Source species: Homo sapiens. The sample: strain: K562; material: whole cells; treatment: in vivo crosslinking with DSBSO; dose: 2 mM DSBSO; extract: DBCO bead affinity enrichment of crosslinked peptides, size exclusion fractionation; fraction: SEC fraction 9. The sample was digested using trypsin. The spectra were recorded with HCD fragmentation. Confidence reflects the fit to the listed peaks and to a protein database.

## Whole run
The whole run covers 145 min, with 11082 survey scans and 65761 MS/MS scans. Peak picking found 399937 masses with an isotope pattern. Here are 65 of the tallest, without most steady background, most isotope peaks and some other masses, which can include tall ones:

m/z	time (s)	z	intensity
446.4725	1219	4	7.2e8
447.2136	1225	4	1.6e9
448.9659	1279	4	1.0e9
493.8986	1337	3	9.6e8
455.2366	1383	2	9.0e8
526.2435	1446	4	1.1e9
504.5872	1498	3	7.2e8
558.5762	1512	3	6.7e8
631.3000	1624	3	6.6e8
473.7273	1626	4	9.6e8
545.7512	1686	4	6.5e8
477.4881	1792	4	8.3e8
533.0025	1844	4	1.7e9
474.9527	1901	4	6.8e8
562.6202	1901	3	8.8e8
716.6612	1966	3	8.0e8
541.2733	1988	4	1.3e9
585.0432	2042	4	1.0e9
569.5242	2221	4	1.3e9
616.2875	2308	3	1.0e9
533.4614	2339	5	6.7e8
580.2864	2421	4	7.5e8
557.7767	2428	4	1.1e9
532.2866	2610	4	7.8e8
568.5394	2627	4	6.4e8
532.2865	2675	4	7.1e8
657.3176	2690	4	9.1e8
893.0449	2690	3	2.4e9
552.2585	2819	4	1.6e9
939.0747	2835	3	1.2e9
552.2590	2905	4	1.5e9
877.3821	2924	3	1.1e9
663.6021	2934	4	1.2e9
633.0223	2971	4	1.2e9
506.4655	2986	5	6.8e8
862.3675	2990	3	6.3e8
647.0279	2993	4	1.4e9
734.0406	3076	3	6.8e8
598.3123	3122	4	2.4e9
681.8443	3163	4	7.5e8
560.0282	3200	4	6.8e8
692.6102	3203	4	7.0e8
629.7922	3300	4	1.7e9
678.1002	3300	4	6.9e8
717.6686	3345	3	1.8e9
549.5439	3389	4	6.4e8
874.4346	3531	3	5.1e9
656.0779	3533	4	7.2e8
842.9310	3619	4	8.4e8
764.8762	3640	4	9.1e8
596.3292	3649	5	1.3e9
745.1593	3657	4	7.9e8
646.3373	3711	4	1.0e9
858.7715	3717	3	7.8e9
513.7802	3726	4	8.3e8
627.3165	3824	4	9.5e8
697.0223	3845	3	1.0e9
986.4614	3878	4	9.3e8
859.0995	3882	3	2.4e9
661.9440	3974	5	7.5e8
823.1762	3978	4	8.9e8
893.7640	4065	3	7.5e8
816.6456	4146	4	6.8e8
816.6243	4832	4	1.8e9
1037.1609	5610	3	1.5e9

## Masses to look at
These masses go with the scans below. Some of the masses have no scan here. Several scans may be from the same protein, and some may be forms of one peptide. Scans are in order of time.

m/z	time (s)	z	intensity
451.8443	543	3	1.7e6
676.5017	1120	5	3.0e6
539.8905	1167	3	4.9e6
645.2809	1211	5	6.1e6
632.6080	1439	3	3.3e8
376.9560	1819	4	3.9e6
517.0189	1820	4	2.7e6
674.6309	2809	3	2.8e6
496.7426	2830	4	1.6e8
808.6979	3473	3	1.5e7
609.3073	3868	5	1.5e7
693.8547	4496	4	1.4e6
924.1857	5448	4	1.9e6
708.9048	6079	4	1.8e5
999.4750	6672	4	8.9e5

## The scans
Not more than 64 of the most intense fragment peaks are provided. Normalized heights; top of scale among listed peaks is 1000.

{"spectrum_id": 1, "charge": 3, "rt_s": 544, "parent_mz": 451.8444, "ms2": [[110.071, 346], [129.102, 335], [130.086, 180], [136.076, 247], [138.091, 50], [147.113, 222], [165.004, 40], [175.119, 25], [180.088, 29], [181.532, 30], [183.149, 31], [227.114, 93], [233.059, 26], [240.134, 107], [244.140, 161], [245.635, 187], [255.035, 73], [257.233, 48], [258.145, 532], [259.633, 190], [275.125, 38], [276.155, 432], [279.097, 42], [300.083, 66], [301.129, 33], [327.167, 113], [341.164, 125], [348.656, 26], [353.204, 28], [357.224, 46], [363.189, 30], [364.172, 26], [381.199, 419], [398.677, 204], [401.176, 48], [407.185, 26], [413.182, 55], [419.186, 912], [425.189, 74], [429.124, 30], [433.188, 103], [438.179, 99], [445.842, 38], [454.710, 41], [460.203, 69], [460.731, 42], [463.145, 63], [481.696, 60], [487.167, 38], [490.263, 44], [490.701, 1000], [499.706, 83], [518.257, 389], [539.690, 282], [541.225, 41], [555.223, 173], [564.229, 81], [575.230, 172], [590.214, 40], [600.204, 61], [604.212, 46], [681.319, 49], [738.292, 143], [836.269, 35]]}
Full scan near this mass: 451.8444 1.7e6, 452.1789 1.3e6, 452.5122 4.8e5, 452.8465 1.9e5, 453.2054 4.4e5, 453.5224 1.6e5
Call: SRHHYDS(ph)DEK
Match confidence: confident, 99%
Fragment annotation:
| m/z | ion |
|---|---|
| 110.071 | imm H |
| 129.102 | y_1-H2O |
| 130.086 | y_1-NH3 |
| 136.076 | imm Y |
| 147.113 | y_1 |
| 227.114 | b_2-NH3 |
| 244.140 | b_2 |
| 258.145 | y_2-H2O |
| 259.633 | b_4^2 |
| 275.125 | int. HH |
| 276.155 | y_2 |
| 279.097 | int. YD |
| 301.129 | int. HY |
| 341.164 | b_5^2 |
| 353.204 | a_3 |
| 363.189 | b_3-H2O |
| 364.172 | b_3-NH3 |
| 381.199 | b_3 |
| 398.677 | b_6^2 |
| 419.186 | precursor-H3PO4^3 |
| 433.188 | b_7-H3PO4^2 |
| 438.179 | y_7-H3PO4^2 |
| 445.842 | precursor-H2O^3 |
| 460.203 | y_4-H3PO4 |
| 487.167 | y_7^2 |
| 490.263 | a_4 |
| 490.701 | b_8-H3PO4^2 |
| 518.257 | b_4 |
| 539.690 | b_8^2 |
| 555.223 | b_9-H3PO4^2 |
| 575.230 | y_5-H3PO4 |
| 604.212 | b_9^2 |
| 681.319 | b_5 |
| 738.292 | y_6-H3PO4 |
| 836.269 | y_6 |

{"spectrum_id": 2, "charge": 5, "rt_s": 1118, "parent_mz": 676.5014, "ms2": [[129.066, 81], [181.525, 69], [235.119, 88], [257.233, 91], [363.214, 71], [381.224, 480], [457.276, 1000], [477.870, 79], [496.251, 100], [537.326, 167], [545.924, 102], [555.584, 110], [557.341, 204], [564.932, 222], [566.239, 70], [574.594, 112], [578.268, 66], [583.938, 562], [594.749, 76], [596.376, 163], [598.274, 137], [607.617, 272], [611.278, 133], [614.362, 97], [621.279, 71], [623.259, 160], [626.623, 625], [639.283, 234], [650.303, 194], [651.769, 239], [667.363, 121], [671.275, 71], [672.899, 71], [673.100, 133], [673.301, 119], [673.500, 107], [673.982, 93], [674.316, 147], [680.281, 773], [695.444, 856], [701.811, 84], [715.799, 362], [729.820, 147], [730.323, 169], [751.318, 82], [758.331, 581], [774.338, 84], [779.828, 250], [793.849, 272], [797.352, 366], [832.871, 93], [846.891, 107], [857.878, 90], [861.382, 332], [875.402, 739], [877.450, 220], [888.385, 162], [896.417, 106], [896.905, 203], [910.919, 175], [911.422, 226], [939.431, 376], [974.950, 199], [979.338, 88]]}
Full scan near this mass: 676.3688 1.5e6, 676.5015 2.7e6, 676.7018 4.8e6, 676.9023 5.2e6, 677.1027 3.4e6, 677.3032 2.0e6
Call: RLKTDNAGDQHGGGGGGGGGAGAAGGGGGGENYDDPHK
Match confidence: probable, 90%
Fragment annotation:
| m/z | ion |
|---|---|
| 129.066 | int. AG |
| 235.119 | int. PH |
| 363.214 | y_3-H2O |
| 381.224 | y_3 |
| 496.251 | y_4 |
| 545.924 | b_18^3 |
| 564.932 | b_19^3 |
| 566.239 | y_10^2 |
| 583.938 | b_20^3 |
| 594.749 | y_11^2 |
| 607.617 | b_21^3 |
| 611.278 | y_5 |
| 614.362 | b_5 |
| 623.259 | y_12^2 |
| 626.623 | b_22^3 |
| 650.303 | b_23^3 |
| 651.769 | y_13^2 |
| 671.275 | y_14-H2O^2 |
| 672.899 | precursor-H2O^5 |
| 673.100 | precursor-NH3^5 |
| 673.301 | precursor-NH3^5 isotope |
| 673.500 | precursor-NH3^5 2nd isotope |
| 673.982 | b_24^3 |
| 674.316 | b_24^3 isotope |
| 680.281 | y_14^2 |
| 715.799 | y_15^2 |
| 751.318 | y_16^2 |
| 774.338 | y_6 |
| 779.828 | y_17^2 |
| 846.891 | b_19^2 |
| 875.402 | b_20^2 |
| 888.385 | y_7 |
| 910.919 | b_21^2 |
| 911.422 | b_21^2 isotope |
| 939.431 | b_22^2 |
| 974.950 | b_23^2 |

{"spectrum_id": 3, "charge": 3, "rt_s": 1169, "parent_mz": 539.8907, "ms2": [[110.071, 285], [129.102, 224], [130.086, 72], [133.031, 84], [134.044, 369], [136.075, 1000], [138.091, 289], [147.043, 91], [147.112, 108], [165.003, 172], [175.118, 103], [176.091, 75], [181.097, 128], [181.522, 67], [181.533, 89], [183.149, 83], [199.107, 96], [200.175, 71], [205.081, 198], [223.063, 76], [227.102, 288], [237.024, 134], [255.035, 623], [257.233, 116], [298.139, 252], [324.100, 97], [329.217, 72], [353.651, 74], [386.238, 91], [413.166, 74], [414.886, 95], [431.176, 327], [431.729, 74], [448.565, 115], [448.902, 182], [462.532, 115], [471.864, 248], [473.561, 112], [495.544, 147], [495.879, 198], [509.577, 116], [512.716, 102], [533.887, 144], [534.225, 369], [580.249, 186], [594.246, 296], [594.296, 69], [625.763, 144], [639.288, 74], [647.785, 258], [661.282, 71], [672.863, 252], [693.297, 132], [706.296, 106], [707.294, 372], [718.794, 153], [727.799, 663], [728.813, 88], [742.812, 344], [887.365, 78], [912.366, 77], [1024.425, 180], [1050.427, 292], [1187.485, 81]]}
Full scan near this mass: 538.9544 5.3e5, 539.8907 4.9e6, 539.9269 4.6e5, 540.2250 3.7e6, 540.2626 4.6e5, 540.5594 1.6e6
Call: YC(cam)RPESQEHPEAD
Match confidence: confident, 99%
Fragment annotation:
| m/z | ion |
|---|---|
| 110.071 | imm H |
| 134.044 | y_1 |
| 136.075 | imm Y |
| 199.107 | int. PE-CO |
| 205.081 | y_2 |
| 227.102 | int. PE |
| 298.139 | int. PEA |
| 324.100 | b_2 |
| 353.651 | b_5^2 |
| 413.166 | y_7^2 |
| 431.176 | y_4 |
| 533.887 | precursor-H2O^3 |
| 594.246 | b_9^2 |
| 647.785 | y_11^2 |
| 706.296 | b_5 |
| 707.294 | b_11^2 |
| 718.794 | y_12-H2O^2 |
| 727.799 | y_12^2 |
| 742.812 | b_12^2 |
| 912.366 | y_8 |
| 1050.427 | b_8 |
| 1187.485 | b_9 |

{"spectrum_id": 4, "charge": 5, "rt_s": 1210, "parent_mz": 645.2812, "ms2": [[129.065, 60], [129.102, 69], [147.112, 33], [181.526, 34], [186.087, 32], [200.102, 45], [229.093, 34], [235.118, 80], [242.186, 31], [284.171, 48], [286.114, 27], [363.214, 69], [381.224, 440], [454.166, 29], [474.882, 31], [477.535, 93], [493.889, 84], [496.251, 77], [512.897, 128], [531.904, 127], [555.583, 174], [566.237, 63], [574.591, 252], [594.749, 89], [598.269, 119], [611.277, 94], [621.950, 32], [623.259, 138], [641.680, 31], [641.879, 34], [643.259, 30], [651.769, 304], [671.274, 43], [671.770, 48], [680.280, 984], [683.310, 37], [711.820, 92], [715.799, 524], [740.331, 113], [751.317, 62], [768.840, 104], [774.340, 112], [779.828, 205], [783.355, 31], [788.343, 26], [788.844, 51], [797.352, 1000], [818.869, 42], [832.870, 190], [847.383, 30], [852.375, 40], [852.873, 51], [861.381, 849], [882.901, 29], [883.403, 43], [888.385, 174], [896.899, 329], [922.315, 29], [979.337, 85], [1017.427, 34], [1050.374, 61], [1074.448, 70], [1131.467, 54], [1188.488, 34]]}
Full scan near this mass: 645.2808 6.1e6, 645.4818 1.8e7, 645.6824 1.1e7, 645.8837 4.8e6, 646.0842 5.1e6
Compared with scan 2, this peptide measures about 156.10 Da lighter. Shared peaks include that scan's y_10^2, y_11^2, y_12^2, y_13^2, y_14^2, y_15^2, y_16^2 and y_17^2. Shifted by that mass, divided by the ion's charge: scan 2's b_18^3 to 493.889 (b_17^3 here), b_19^2 to 768.840 (b_18^2 here), b_19^3 to 512.897 (b_18^3 here), b_20^2 to 797.352 (b_19^2 here), b_20^3 to 531.904 (b_19^3 here).
Call: LKTDNAGDQHGGGGGGGGGAGAAGGGGGGENYDDPHK
Match confidence: confident, 99%
Fragment annotation:
| m/z | ion |
|---|---|
| 129.065 | int. AG |
| 129.102 | y_1-H2O |
| 147.112 | y_1 |
| 186.087 | int. NA |
| 200.102 | int. AGA |
| 229.093 | int. GGGG |
| 235.118 | int. PH |
| 242.186 | b_2 |
| 284.171 | y_2 |
| 363.214 | y_3-H2O |
| 381.224 | y_3 |
| 474.882 | b_16^3 |
| 477.535 | y_15^3 |
| 493.889 | b_17^3 |
| 496.251 | y_4 |
| 512.897 | b_18^3 |
| 531.904 | b_19^3 |
| 555.583 | b_20^3 |
| 566.237 | y_10^2 |
| 574.591 | b_21^3 |
| 594.749 | y_11^2 |
| 598.269 | b_22^3 |
| 611.277 | y_5 |
| 621.950 | b_23^3 |
| 623.259 | y_12^2 |
| 641.680 | precursor-H2O^5 |
| 641.879 | precursor-NH3^5 |
| 643.259 | y_13-NH3^2 |
| 651.769 | y_13^2 |
| 671.274 | y_14-H2O^2 |
| 671.770 | y_14-NH3^2 |
| 680.280 | y_14^2 |
| 683.310 | b_15^2 |
| 711.820 | b_16^2 |
| 715.799 | y_15^2 |
| 740.331 | b_17^2 |
| 751.317 | y_16^2 |
| 768.840 | b_18^2 |
| 774.340 | y_6 |
| 779.828 | y_17^2 |
| 788.343 | b_19-H2O^2 |
| 788.844 | b_19-NH3^2 |
| 797.352 | b_19^2 |
| 832.870 | b_20^2 |
| 852.375 | b_21-H2O^2 |
| 852.873 | b_21-NH3^2 |
| 861.381 | b_21^2 |
| 888.385 | y_7 |
| 896.899 | b_22^2 |
| 1017.427 | y_8 |
| 1074.448 | y_9 |
| 1131.467 | y_10 |
| 1188.488 | y_11 |

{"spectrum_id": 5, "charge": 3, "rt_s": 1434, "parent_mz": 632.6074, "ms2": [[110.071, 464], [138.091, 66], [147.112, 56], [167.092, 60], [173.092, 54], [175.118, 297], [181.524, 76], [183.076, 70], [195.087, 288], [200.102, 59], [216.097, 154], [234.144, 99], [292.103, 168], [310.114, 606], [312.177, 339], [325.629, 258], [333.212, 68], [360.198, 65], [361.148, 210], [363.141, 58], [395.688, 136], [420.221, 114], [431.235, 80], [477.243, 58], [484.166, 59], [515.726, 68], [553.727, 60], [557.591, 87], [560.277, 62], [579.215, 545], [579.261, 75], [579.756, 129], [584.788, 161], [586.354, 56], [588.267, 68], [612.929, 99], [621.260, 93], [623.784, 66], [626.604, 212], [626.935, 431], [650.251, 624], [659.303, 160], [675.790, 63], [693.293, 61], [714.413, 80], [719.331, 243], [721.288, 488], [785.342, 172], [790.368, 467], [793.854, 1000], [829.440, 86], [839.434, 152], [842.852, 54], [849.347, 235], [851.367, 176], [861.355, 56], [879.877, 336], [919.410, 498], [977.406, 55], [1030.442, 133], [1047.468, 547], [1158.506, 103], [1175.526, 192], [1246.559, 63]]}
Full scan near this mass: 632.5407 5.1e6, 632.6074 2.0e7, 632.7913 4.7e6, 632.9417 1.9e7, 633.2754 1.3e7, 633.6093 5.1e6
Call: (pyro)-QSADHQAAEQFC(cam)AFFR
Match confidence: possible, 60%
Next best: something unlisted (possible, 40%)
Fragment annotation:
| m/z | ion |
|---|---|
| 110.071 | imm H |
| 175.118 | y_1 |
| 325.629 | b_6^2 |
| 361.148 | b_7^2 |
| 579.261 | y_9-H2O^2 |
| 579.756 | y_9-NH3^2 |
| 588.267 | y_9^2 |
| 623.784 | y_10^2 |
| 626.604 | precursor-H2O^3 |
| 626.935 | precursor-NH3^3 |
| 650.251 | b_6 |
| 693.293 | a_7 |
| 721.288 | b_7 |
| 861.355 | b_15^2 |
| 1158.506 | y_9-NH3 |
| 1175.526 | y_9 |
| 1246.559 | y_10 |

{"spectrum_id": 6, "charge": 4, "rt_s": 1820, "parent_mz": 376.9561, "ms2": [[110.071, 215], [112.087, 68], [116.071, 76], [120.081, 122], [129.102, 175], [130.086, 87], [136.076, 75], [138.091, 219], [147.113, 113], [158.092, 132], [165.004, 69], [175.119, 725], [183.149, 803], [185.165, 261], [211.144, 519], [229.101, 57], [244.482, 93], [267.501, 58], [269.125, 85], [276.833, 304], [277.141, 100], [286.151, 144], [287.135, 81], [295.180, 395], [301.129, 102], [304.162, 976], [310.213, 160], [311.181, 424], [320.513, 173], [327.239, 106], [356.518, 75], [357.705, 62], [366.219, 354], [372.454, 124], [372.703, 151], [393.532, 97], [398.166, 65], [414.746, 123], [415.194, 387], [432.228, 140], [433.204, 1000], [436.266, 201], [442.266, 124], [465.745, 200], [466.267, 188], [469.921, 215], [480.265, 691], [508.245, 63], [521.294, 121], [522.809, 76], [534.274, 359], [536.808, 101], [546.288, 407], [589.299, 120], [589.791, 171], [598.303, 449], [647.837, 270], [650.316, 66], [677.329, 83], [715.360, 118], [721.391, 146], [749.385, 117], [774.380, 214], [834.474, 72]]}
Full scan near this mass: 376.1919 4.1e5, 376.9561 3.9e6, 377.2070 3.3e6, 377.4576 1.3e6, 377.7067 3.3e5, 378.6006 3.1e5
Call: PIVQHRPMLEER
Match confidence: confident, 99%
Fragment annotation:
| m/z | ion |
|---|---|
| 110.071 | imm H |
| 112.087 | imm R-NH3 |
| 158.092 | y_1-NH3 |
| 175.119 | y_1 |
| 183.149 | a_2 |
| 211.144 | b_2 |
| 229.101 | int. PM |
| 244.482 | b_6^3 |
| 276.833 | b_7^3 |
| 286.151 | y_2-H2O |
| 287.135 | y_2-NH3 |
| 304.162 | y_2 |
| 310.213 | b_3 |
| 320.513 | b_8^3 |
| 356.518 | y_8^3 |
| 357.705 | b_6-NH3^2 |
| 366.219 | b_6^2 |
| 372.454 | precursor-H2O^4 |
| 372.703 | precursor-NH3^4 |
| 414.746 | b_7^2 |
| 415.194 | y_3-H2O |
| 432.228 | y_10^3 |
| 433.204 | y_3 |
| 465.745 | y_7^2 |
| 469.921 | y_11^3 |
| 480.265 | b_8^2 |
| 521.294 | int. VQHR |
| 534.274 | y_8^2 |
| 536.808 | b_9^2 |
| 546.288 | y_4 |
| 589.299 | y_9-H2O^2 |
| 589.791 | y_9-NH3^2 |
| 598.303 | y_9^2 |
| 647.837 | y_10^2 |
| 677.329 | y_5 |
| 774.380 | y_6 |

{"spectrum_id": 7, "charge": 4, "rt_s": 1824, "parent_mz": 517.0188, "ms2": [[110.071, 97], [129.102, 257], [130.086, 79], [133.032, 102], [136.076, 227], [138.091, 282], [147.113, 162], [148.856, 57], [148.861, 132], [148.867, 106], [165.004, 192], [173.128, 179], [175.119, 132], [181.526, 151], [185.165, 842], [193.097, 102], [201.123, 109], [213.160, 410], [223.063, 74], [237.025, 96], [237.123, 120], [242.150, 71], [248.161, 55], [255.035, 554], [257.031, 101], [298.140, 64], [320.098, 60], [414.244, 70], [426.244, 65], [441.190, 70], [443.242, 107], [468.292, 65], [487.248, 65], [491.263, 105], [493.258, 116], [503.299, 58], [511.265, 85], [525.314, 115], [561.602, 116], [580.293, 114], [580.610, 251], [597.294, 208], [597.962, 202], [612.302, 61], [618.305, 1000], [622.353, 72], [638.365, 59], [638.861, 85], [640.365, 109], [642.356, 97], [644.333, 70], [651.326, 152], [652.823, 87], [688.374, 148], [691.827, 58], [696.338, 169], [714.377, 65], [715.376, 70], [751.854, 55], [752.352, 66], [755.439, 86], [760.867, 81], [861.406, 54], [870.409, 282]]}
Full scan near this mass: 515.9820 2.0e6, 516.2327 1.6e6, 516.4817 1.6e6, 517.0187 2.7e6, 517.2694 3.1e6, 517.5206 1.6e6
Call: IVIGYQSHADTATKSGSTTK
Match confidence: confident, 99%
Fragment annotation:
| m/z | ion |
|---|---|
| 110.071 | imm H |
| 129.102 | y_1-H2O |
| 130.086 | y_1-NH3 |
| 136.076 | imm Y |
| 147.113 | y_1 |
| 185.165 | a_2 |
| 213.160 | b_2 |
| 248.161 | y_2 |
| 491.263 | y_10^2 |
| 493.258 | y_5 |
| 561.602 | y_16^3 |
| 580.293 | y_6 |
| 580.610 | y_17^3 |
| 618.305 | y_18^3 |
| 651.326 | y_19^3 |
| 652.823 | y_13^2 |
| 696.338 | y_14^2 |
| 751.854 | y_15-NH3^2 |
| 752.352 | y_15-NH3^2 isotope |
| 861.406 | y_17-H2O^2 |
| 870.409 | y_17^2 |

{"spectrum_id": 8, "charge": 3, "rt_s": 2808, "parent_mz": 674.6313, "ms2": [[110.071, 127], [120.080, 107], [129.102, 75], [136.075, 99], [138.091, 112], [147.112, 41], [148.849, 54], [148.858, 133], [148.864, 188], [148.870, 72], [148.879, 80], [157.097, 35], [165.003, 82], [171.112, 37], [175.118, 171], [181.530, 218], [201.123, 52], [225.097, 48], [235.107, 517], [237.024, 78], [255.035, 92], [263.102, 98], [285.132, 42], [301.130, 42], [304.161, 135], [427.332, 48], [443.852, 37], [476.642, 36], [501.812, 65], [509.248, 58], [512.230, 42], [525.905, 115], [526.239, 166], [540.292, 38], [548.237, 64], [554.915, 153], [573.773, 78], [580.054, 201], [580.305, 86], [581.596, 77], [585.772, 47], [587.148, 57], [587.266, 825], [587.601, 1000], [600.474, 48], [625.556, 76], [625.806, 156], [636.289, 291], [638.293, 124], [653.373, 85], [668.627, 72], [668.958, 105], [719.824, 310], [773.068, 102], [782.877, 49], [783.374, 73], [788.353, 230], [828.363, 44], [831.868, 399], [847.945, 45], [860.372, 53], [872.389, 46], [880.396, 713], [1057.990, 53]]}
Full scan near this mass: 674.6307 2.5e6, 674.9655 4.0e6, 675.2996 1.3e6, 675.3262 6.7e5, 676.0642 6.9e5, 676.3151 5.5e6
Call: DFPSHYEEALRDEEER
Match confidence: confident, 99%
Fragment annotation:
| m/z | ion |
|---|---|
| 110.071 | imm H |
| 120.080 | imm F |
| 136.075 | imm Y |
| 175.118 | y_1 |
| 235.107 | a_2 |
| 263.102 | b_2 |
| 304.161 | y_2 |
| 509.248 | y_8^2 |
| 554.915 | y_13^3 |
| 573.773 | y_9^2 |
| 587.266 | y_14^3 |
| 587.601 | y_14^3 isotope |
| 636.289 | y_15^3 |
| 638.293 | y_10^2 |
| 668.627 | precursor-H2O^3 |
| 668.958 | precursor-NH3^3 |
| 719.824 | y_11^2 |
| 788.353 | y_12^2 |
| 831.868 | y_13^2 |
| 880.396 | y_14^2 |

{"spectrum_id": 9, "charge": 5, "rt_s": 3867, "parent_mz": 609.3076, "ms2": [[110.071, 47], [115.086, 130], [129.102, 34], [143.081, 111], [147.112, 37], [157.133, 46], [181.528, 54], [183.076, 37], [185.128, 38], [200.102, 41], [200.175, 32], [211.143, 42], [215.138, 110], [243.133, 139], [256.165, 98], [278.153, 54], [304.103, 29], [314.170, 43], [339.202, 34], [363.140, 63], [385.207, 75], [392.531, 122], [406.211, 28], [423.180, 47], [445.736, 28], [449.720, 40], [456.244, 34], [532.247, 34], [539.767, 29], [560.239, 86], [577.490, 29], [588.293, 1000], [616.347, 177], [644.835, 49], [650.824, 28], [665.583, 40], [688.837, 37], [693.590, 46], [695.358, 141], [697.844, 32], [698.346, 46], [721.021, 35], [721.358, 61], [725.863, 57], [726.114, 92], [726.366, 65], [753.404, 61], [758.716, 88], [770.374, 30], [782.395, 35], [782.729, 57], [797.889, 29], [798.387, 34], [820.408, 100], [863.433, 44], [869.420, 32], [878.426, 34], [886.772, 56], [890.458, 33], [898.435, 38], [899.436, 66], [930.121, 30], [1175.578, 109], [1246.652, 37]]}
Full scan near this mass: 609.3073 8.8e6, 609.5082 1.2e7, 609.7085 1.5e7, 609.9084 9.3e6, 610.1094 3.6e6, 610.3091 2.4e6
Call: LEAAEERSTGLC(cam)QVNALLREQLEHM(ox)K isolated at M+1
Match confidence: unlikely, 35%
Next best: something unlisted (likely, 65%)
Fragment annotation:
| m/z | ion |
|---|---|
| 110.071 | imm H |
| 129.102 | y_1-H2O |
| 147.112 | y_1 |
| 215.138 | a_2 |
| 243.133 | b_2 |
| 314.170 | b_3 |
| 385.207 | b_4 |

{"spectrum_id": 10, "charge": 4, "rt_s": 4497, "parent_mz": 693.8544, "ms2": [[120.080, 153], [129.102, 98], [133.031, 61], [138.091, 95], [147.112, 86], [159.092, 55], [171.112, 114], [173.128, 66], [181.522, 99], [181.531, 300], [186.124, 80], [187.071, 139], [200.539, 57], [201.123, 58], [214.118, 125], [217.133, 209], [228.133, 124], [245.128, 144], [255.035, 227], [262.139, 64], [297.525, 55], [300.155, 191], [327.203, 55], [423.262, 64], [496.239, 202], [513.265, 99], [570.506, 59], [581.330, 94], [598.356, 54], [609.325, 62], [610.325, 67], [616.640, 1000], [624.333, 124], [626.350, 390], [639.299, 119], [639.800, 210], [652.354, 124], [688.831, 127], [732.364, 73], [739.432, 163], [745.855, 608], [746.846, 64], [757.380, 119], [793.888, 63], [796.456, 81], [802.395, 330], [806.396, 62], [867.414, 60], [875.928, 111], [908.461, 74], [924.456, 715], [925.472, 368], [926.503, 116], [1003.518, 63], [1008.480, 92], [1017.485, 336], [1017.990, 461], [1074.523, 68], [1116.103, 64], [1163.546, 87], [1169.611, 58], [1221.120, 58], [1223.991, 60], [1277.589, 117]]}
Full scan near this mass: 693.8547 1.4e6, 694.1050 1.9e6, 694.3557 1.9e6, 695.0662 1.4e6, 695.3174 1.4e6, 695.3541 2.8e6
Call: LGEINVIGEPFLNVNC(cam)EHIKSFDK
Match confidence: confident, 99%
Fragment annotation:
| m/z | ion |
|---|---|
| 120.080 | imm F |
| 129.102 | y_1-H2O |
| 147.112 | y_1 |
| 171.112 | b_2 |
| 186.124 | int. NV-CO |
| 187.071 | int. GE |
| 214.118 | int. NV |
| 217.133 | int. PF-CO |
| 228.133 | int. IN |
| 245.128 | int. PF |
| 262.139 | y_2 |
| 300.155 | b_3 |
| 327.203 | int. INV |
| 496.239 | y_4 |
| 598.356 | a_6 |
| 609.325 | b_6-NH3 |
| 616.640 | y_15^3 |
| 624.333 | y_5 |
| 626.350 | b_6 |
| 639.299 | y_10^2 |
| 688.831 | y_11^2 |
| 739.432 | b_7 |
| 745.855 | y_12^2 |
| 793.888 | y_13-NH3^2 |
| 796.456 | b_8 |
| 802.395 | y_13^2 |
| 867.414 | y_14-NH3^2 |
| 875.928 | y_14^2 |
| 908.461 | b_9-NH3 |
| 924.456 | y_15^2 |
| 1003.518 | y_8 |
| 1008.480 | y_17-H2O^2 |
| 1017.485 | y_17^2 |
| 1017.990 | y_17^2 isotope |
| 1163.546 | y_9 |
| 1169.611 | b_11 |
| 1277.589 | y_10 |

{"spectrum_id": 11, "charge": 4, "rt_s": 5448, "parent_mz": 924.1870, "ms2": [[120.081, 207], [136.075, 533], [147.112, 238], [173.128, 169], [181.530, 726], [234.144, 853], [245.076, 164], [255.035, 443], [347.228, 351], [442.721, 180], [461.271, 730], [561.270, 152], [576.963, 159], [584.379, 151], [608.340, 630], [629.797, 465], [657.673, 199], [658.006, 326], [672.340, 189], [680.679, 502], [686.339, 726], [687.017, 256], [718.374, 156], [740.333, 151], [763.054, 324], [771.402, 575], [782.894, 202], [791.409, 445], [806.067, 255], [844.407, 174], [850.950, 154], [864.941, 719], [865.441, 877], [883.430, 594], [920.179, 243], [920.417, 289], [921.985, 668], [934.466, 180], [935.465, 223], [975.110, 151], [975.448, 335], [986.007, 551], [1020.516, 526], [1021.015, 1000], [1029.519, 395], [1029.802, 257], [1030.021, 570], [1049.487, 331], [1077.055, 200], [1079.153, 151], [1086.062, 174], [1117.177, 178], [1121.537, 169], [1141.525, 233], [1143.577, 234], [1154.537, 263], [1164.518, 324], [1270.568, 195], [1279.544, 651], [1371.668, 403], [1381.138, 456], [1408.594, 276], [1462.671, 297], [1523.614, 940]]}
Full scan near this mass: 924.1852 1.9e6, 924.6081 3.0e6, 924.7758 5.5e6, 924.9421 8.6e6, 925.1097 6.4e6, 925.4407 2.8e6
Call: HC(cam)QHAIVFQHIPLFLESIDEDDDYYFNLSK
Match confidence: confident, 99%
Fragment annotation:
| m/z | ion |
|---|---|
| 120.081 | imm F |
| 136.075 | imm Y |
| 147.112 | y_1 |
| 234.144 | y_2 |
| 245.076 | int. DE |
| 347.228 | y_3 |
| 461.271 | y_4 |
| 561.270 | b_9^2 |
| 576.963 | b_14^3 |
| 608.340 | y_5 |
| 629.797 | b_10^2 |
| 657.673 | b_16^3 |
| 658.006 | b_16^3 isotope |
| 686.339 | b_11^2 |
| 771.402 | y_6 |
| 782.894 | b_13-NH3^2 |
| 791.409 | b_13^2 |
| 864.941 | b_14^2 |
| 865.441 | b_14^2 isotope |
| 934.466 | y_7 |
| 975.110 | b_24^3 |
| 975.448 | b_24^3 isotope |
| 986.007 | b_16^2 |
| 1020.516 | b_17-H2O^2 |
| 1021.015 | b_17-NH3^2 |
| 1029.519 | b_17^2 |
| 1030.021 | b_17^2 isotope |
| 1049.487 | y_8 |
| 1077.055 | b_18-H2O^2 |
| 1086.062 | b_18^2 |
| 1121.537 | b_9 |
| 1143.577 | b_19^2 |
| 1164.518 | y_9 |
| 1279.544 | y_10 |
| 1371.668 | b_11 |
| 1408.594 | y_11 |
| 1523.614 | y_12 |

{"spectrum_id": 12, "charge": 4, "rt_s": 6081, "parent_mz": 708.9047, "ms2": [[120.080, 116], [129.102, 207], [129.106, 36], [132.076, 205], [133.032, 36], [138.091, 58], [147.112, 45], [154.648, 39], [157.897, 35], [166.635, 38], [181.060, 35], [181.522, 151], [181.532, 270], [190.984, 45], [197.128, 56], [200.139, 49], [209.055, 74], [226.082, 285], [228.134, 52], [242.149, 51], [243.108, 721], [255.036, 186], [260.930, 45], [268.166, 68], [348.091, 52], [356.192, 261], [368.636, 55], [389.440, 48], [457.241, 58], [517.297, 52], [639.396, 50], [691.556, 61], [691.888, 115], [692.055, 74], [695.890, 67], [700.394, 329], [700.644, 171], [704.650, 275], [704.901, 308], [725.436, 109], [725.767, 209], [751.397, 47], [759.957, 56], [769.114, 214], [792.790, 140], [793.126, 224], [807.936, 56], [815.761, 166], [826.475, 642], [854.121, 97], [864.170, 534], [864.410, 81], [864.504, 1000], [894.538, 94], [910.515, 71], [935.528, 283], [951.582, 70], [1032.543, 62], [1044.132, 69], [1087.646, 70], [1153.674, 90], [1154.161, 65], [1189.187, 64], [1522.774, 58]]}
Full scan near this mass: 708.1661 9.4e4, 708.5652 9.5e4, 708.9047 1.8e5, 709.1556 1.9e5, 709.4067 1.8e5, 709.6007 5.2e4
Call: NQLTAMSSVLAKALEVIKPAHILQEK
Match confidence: probable, 90%
Fragment annotation:
| m/z | ion |
|---|---|
| 129.102 | y_1-H2O |
| 147.112 | y_1 |
| 200.139 | int. AK |
| 226.082 | b_2-NH3 |
| 242.149 | int. QL |
| 243.108 | b_2 |
| 356.192 | b_3 |
| 457.241 | b_4 |
| 517.297 | y_4 |
| 704.650 | precursor-NH3^4 |
| 704.901 | precursor-NH3^4 isotope |
| 725.436 | y_20^3 |
| 725.767 | y_20^3 isotope |
| 769.114 | y_21^3 |
| 792.790 | y_22^3 |
| 793.126 | y_22^3 isotope |
| 826.475 | y_23^3 |
| 864.170 | y_24^3 |
| 864.504 | y_24^3 isotope |
| 894.538 | y_16^2 |
| 935.528 | y_8 |
| 1044.132 | y_19^2 |
| 1087.646 | y_20^2 |

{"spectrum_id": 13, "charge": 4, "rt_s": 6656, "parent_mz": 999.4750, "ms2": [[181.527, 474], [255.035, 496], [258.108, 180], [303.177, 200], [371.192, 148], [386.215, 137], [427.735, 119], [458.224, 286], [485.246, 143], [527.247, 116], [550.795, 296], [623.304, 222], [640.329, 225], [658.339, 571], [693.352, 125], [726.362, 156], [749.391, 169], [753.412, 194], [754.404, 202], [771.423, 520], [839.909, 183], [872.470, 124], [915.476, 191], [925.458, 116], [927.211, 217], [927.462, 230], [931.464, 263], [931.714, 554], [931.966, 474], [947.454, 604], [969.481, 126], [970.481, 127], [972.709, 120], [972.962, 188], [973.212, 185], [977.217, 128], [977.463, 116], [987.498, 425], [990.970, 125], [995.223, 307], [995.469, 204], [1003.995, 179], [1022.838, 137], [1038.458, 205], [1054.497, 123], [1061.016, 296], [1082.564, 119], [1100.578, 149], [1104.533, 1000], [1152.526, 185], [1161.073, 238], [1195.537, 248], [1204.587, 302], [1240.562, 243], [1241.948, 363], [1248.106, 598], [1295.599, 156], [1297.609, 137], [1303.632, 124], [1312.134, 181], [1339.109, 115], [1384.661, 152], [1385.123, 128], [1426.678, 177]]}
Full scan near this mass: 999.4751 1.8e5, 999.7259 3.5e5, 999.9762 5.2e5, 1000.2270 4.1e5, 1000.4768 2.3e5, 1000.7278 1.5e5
Call: SLAEEYGLDTINKDEIISSMDNPDNEIVLY(ph)LMLR isolated at M+1
Match confidence: unlikely, 25%
Next best: something unlisted (likely, 75%)
Fragment annotation:
| m/z | ion |
|---|---|
| 550.795 | y_8^2 |
| 839.909 | b_15^2 |
| 970.481 | y_7-NH3 |
| 977.463 | y_33^4 |
| 987.498 | y_7 |
| 1100.578 | y_8 |

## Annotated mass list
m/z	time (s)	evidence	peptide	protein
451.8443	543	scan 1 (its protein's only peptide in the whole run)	SRHHYDS(ph)DEK	DDX50 (rests on one peptide)
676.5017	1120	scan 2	RLKTDNAGDQHGGGGGGGGGAGAAGGGGGGENYDDPHK	HNRNPL
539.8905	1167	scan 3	YC(cam)RPESQEHPEAD	STAT3
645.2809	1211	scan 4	LKTDNAGDQHGGGGGGGGGAGAAGGGGGGENYDDPHK	HNRNPL
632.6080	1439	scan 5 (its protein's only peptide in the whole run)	(pyro)-QSADHQAAEQFC(cam)AFFR (uncertain)	JRK, if the peptide is right (rests on one peptide)
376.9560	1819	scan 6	PIVQHRPMLEER	STAT3
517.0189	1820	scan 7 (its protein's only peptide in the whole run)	IVIGYQSHADTATKSGSTTK	EIF4E (rests on one peptide)
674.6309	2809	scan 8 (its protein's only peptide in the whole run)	DFPSHYEEALRDEEER	MAGEB1 (rests on one peptide)
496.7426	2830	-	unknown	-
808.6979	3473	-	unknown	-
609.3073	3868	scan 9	LEAAEERSTGLC(cam)QVNALLREQLEHM(ox)K isolated at M+1 (only a guess)	-
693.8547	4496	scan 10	LGEINVIGEPFLNVNC(cam)EHIKSFDK	MCM4
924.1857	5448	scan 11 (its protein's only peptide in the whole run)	HC(cam)QHAIVFQHIPLFLESIDEDDDYYFNLSK	CPPED1 (rests on one peptide)
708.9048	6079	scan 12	NQLTAMSSVLAKALEVIKPAHILQEK	EIF3A
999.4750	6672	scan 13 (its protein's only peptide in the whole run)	SLAEEYGLDTINKDEIISSMDNPDNEIVLY(ph)LMLR isolated at M+1 (only a guess)	NAE1, if the peptide is right (rests on one peptide)

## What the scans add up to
- Scans 2 and 4: 2 peptides of Heterogeneous nuclear ribonucleoprotein L (HNRNPL, P14866). These scans cover residues 60-97 of its 589 residues.
- Scans 3 and 6: 2 peptides of Signal transducer and activator of transcription 3 (STAT3, P40763). These scans cover residues 297-308 and 686-698 of its 770 residues.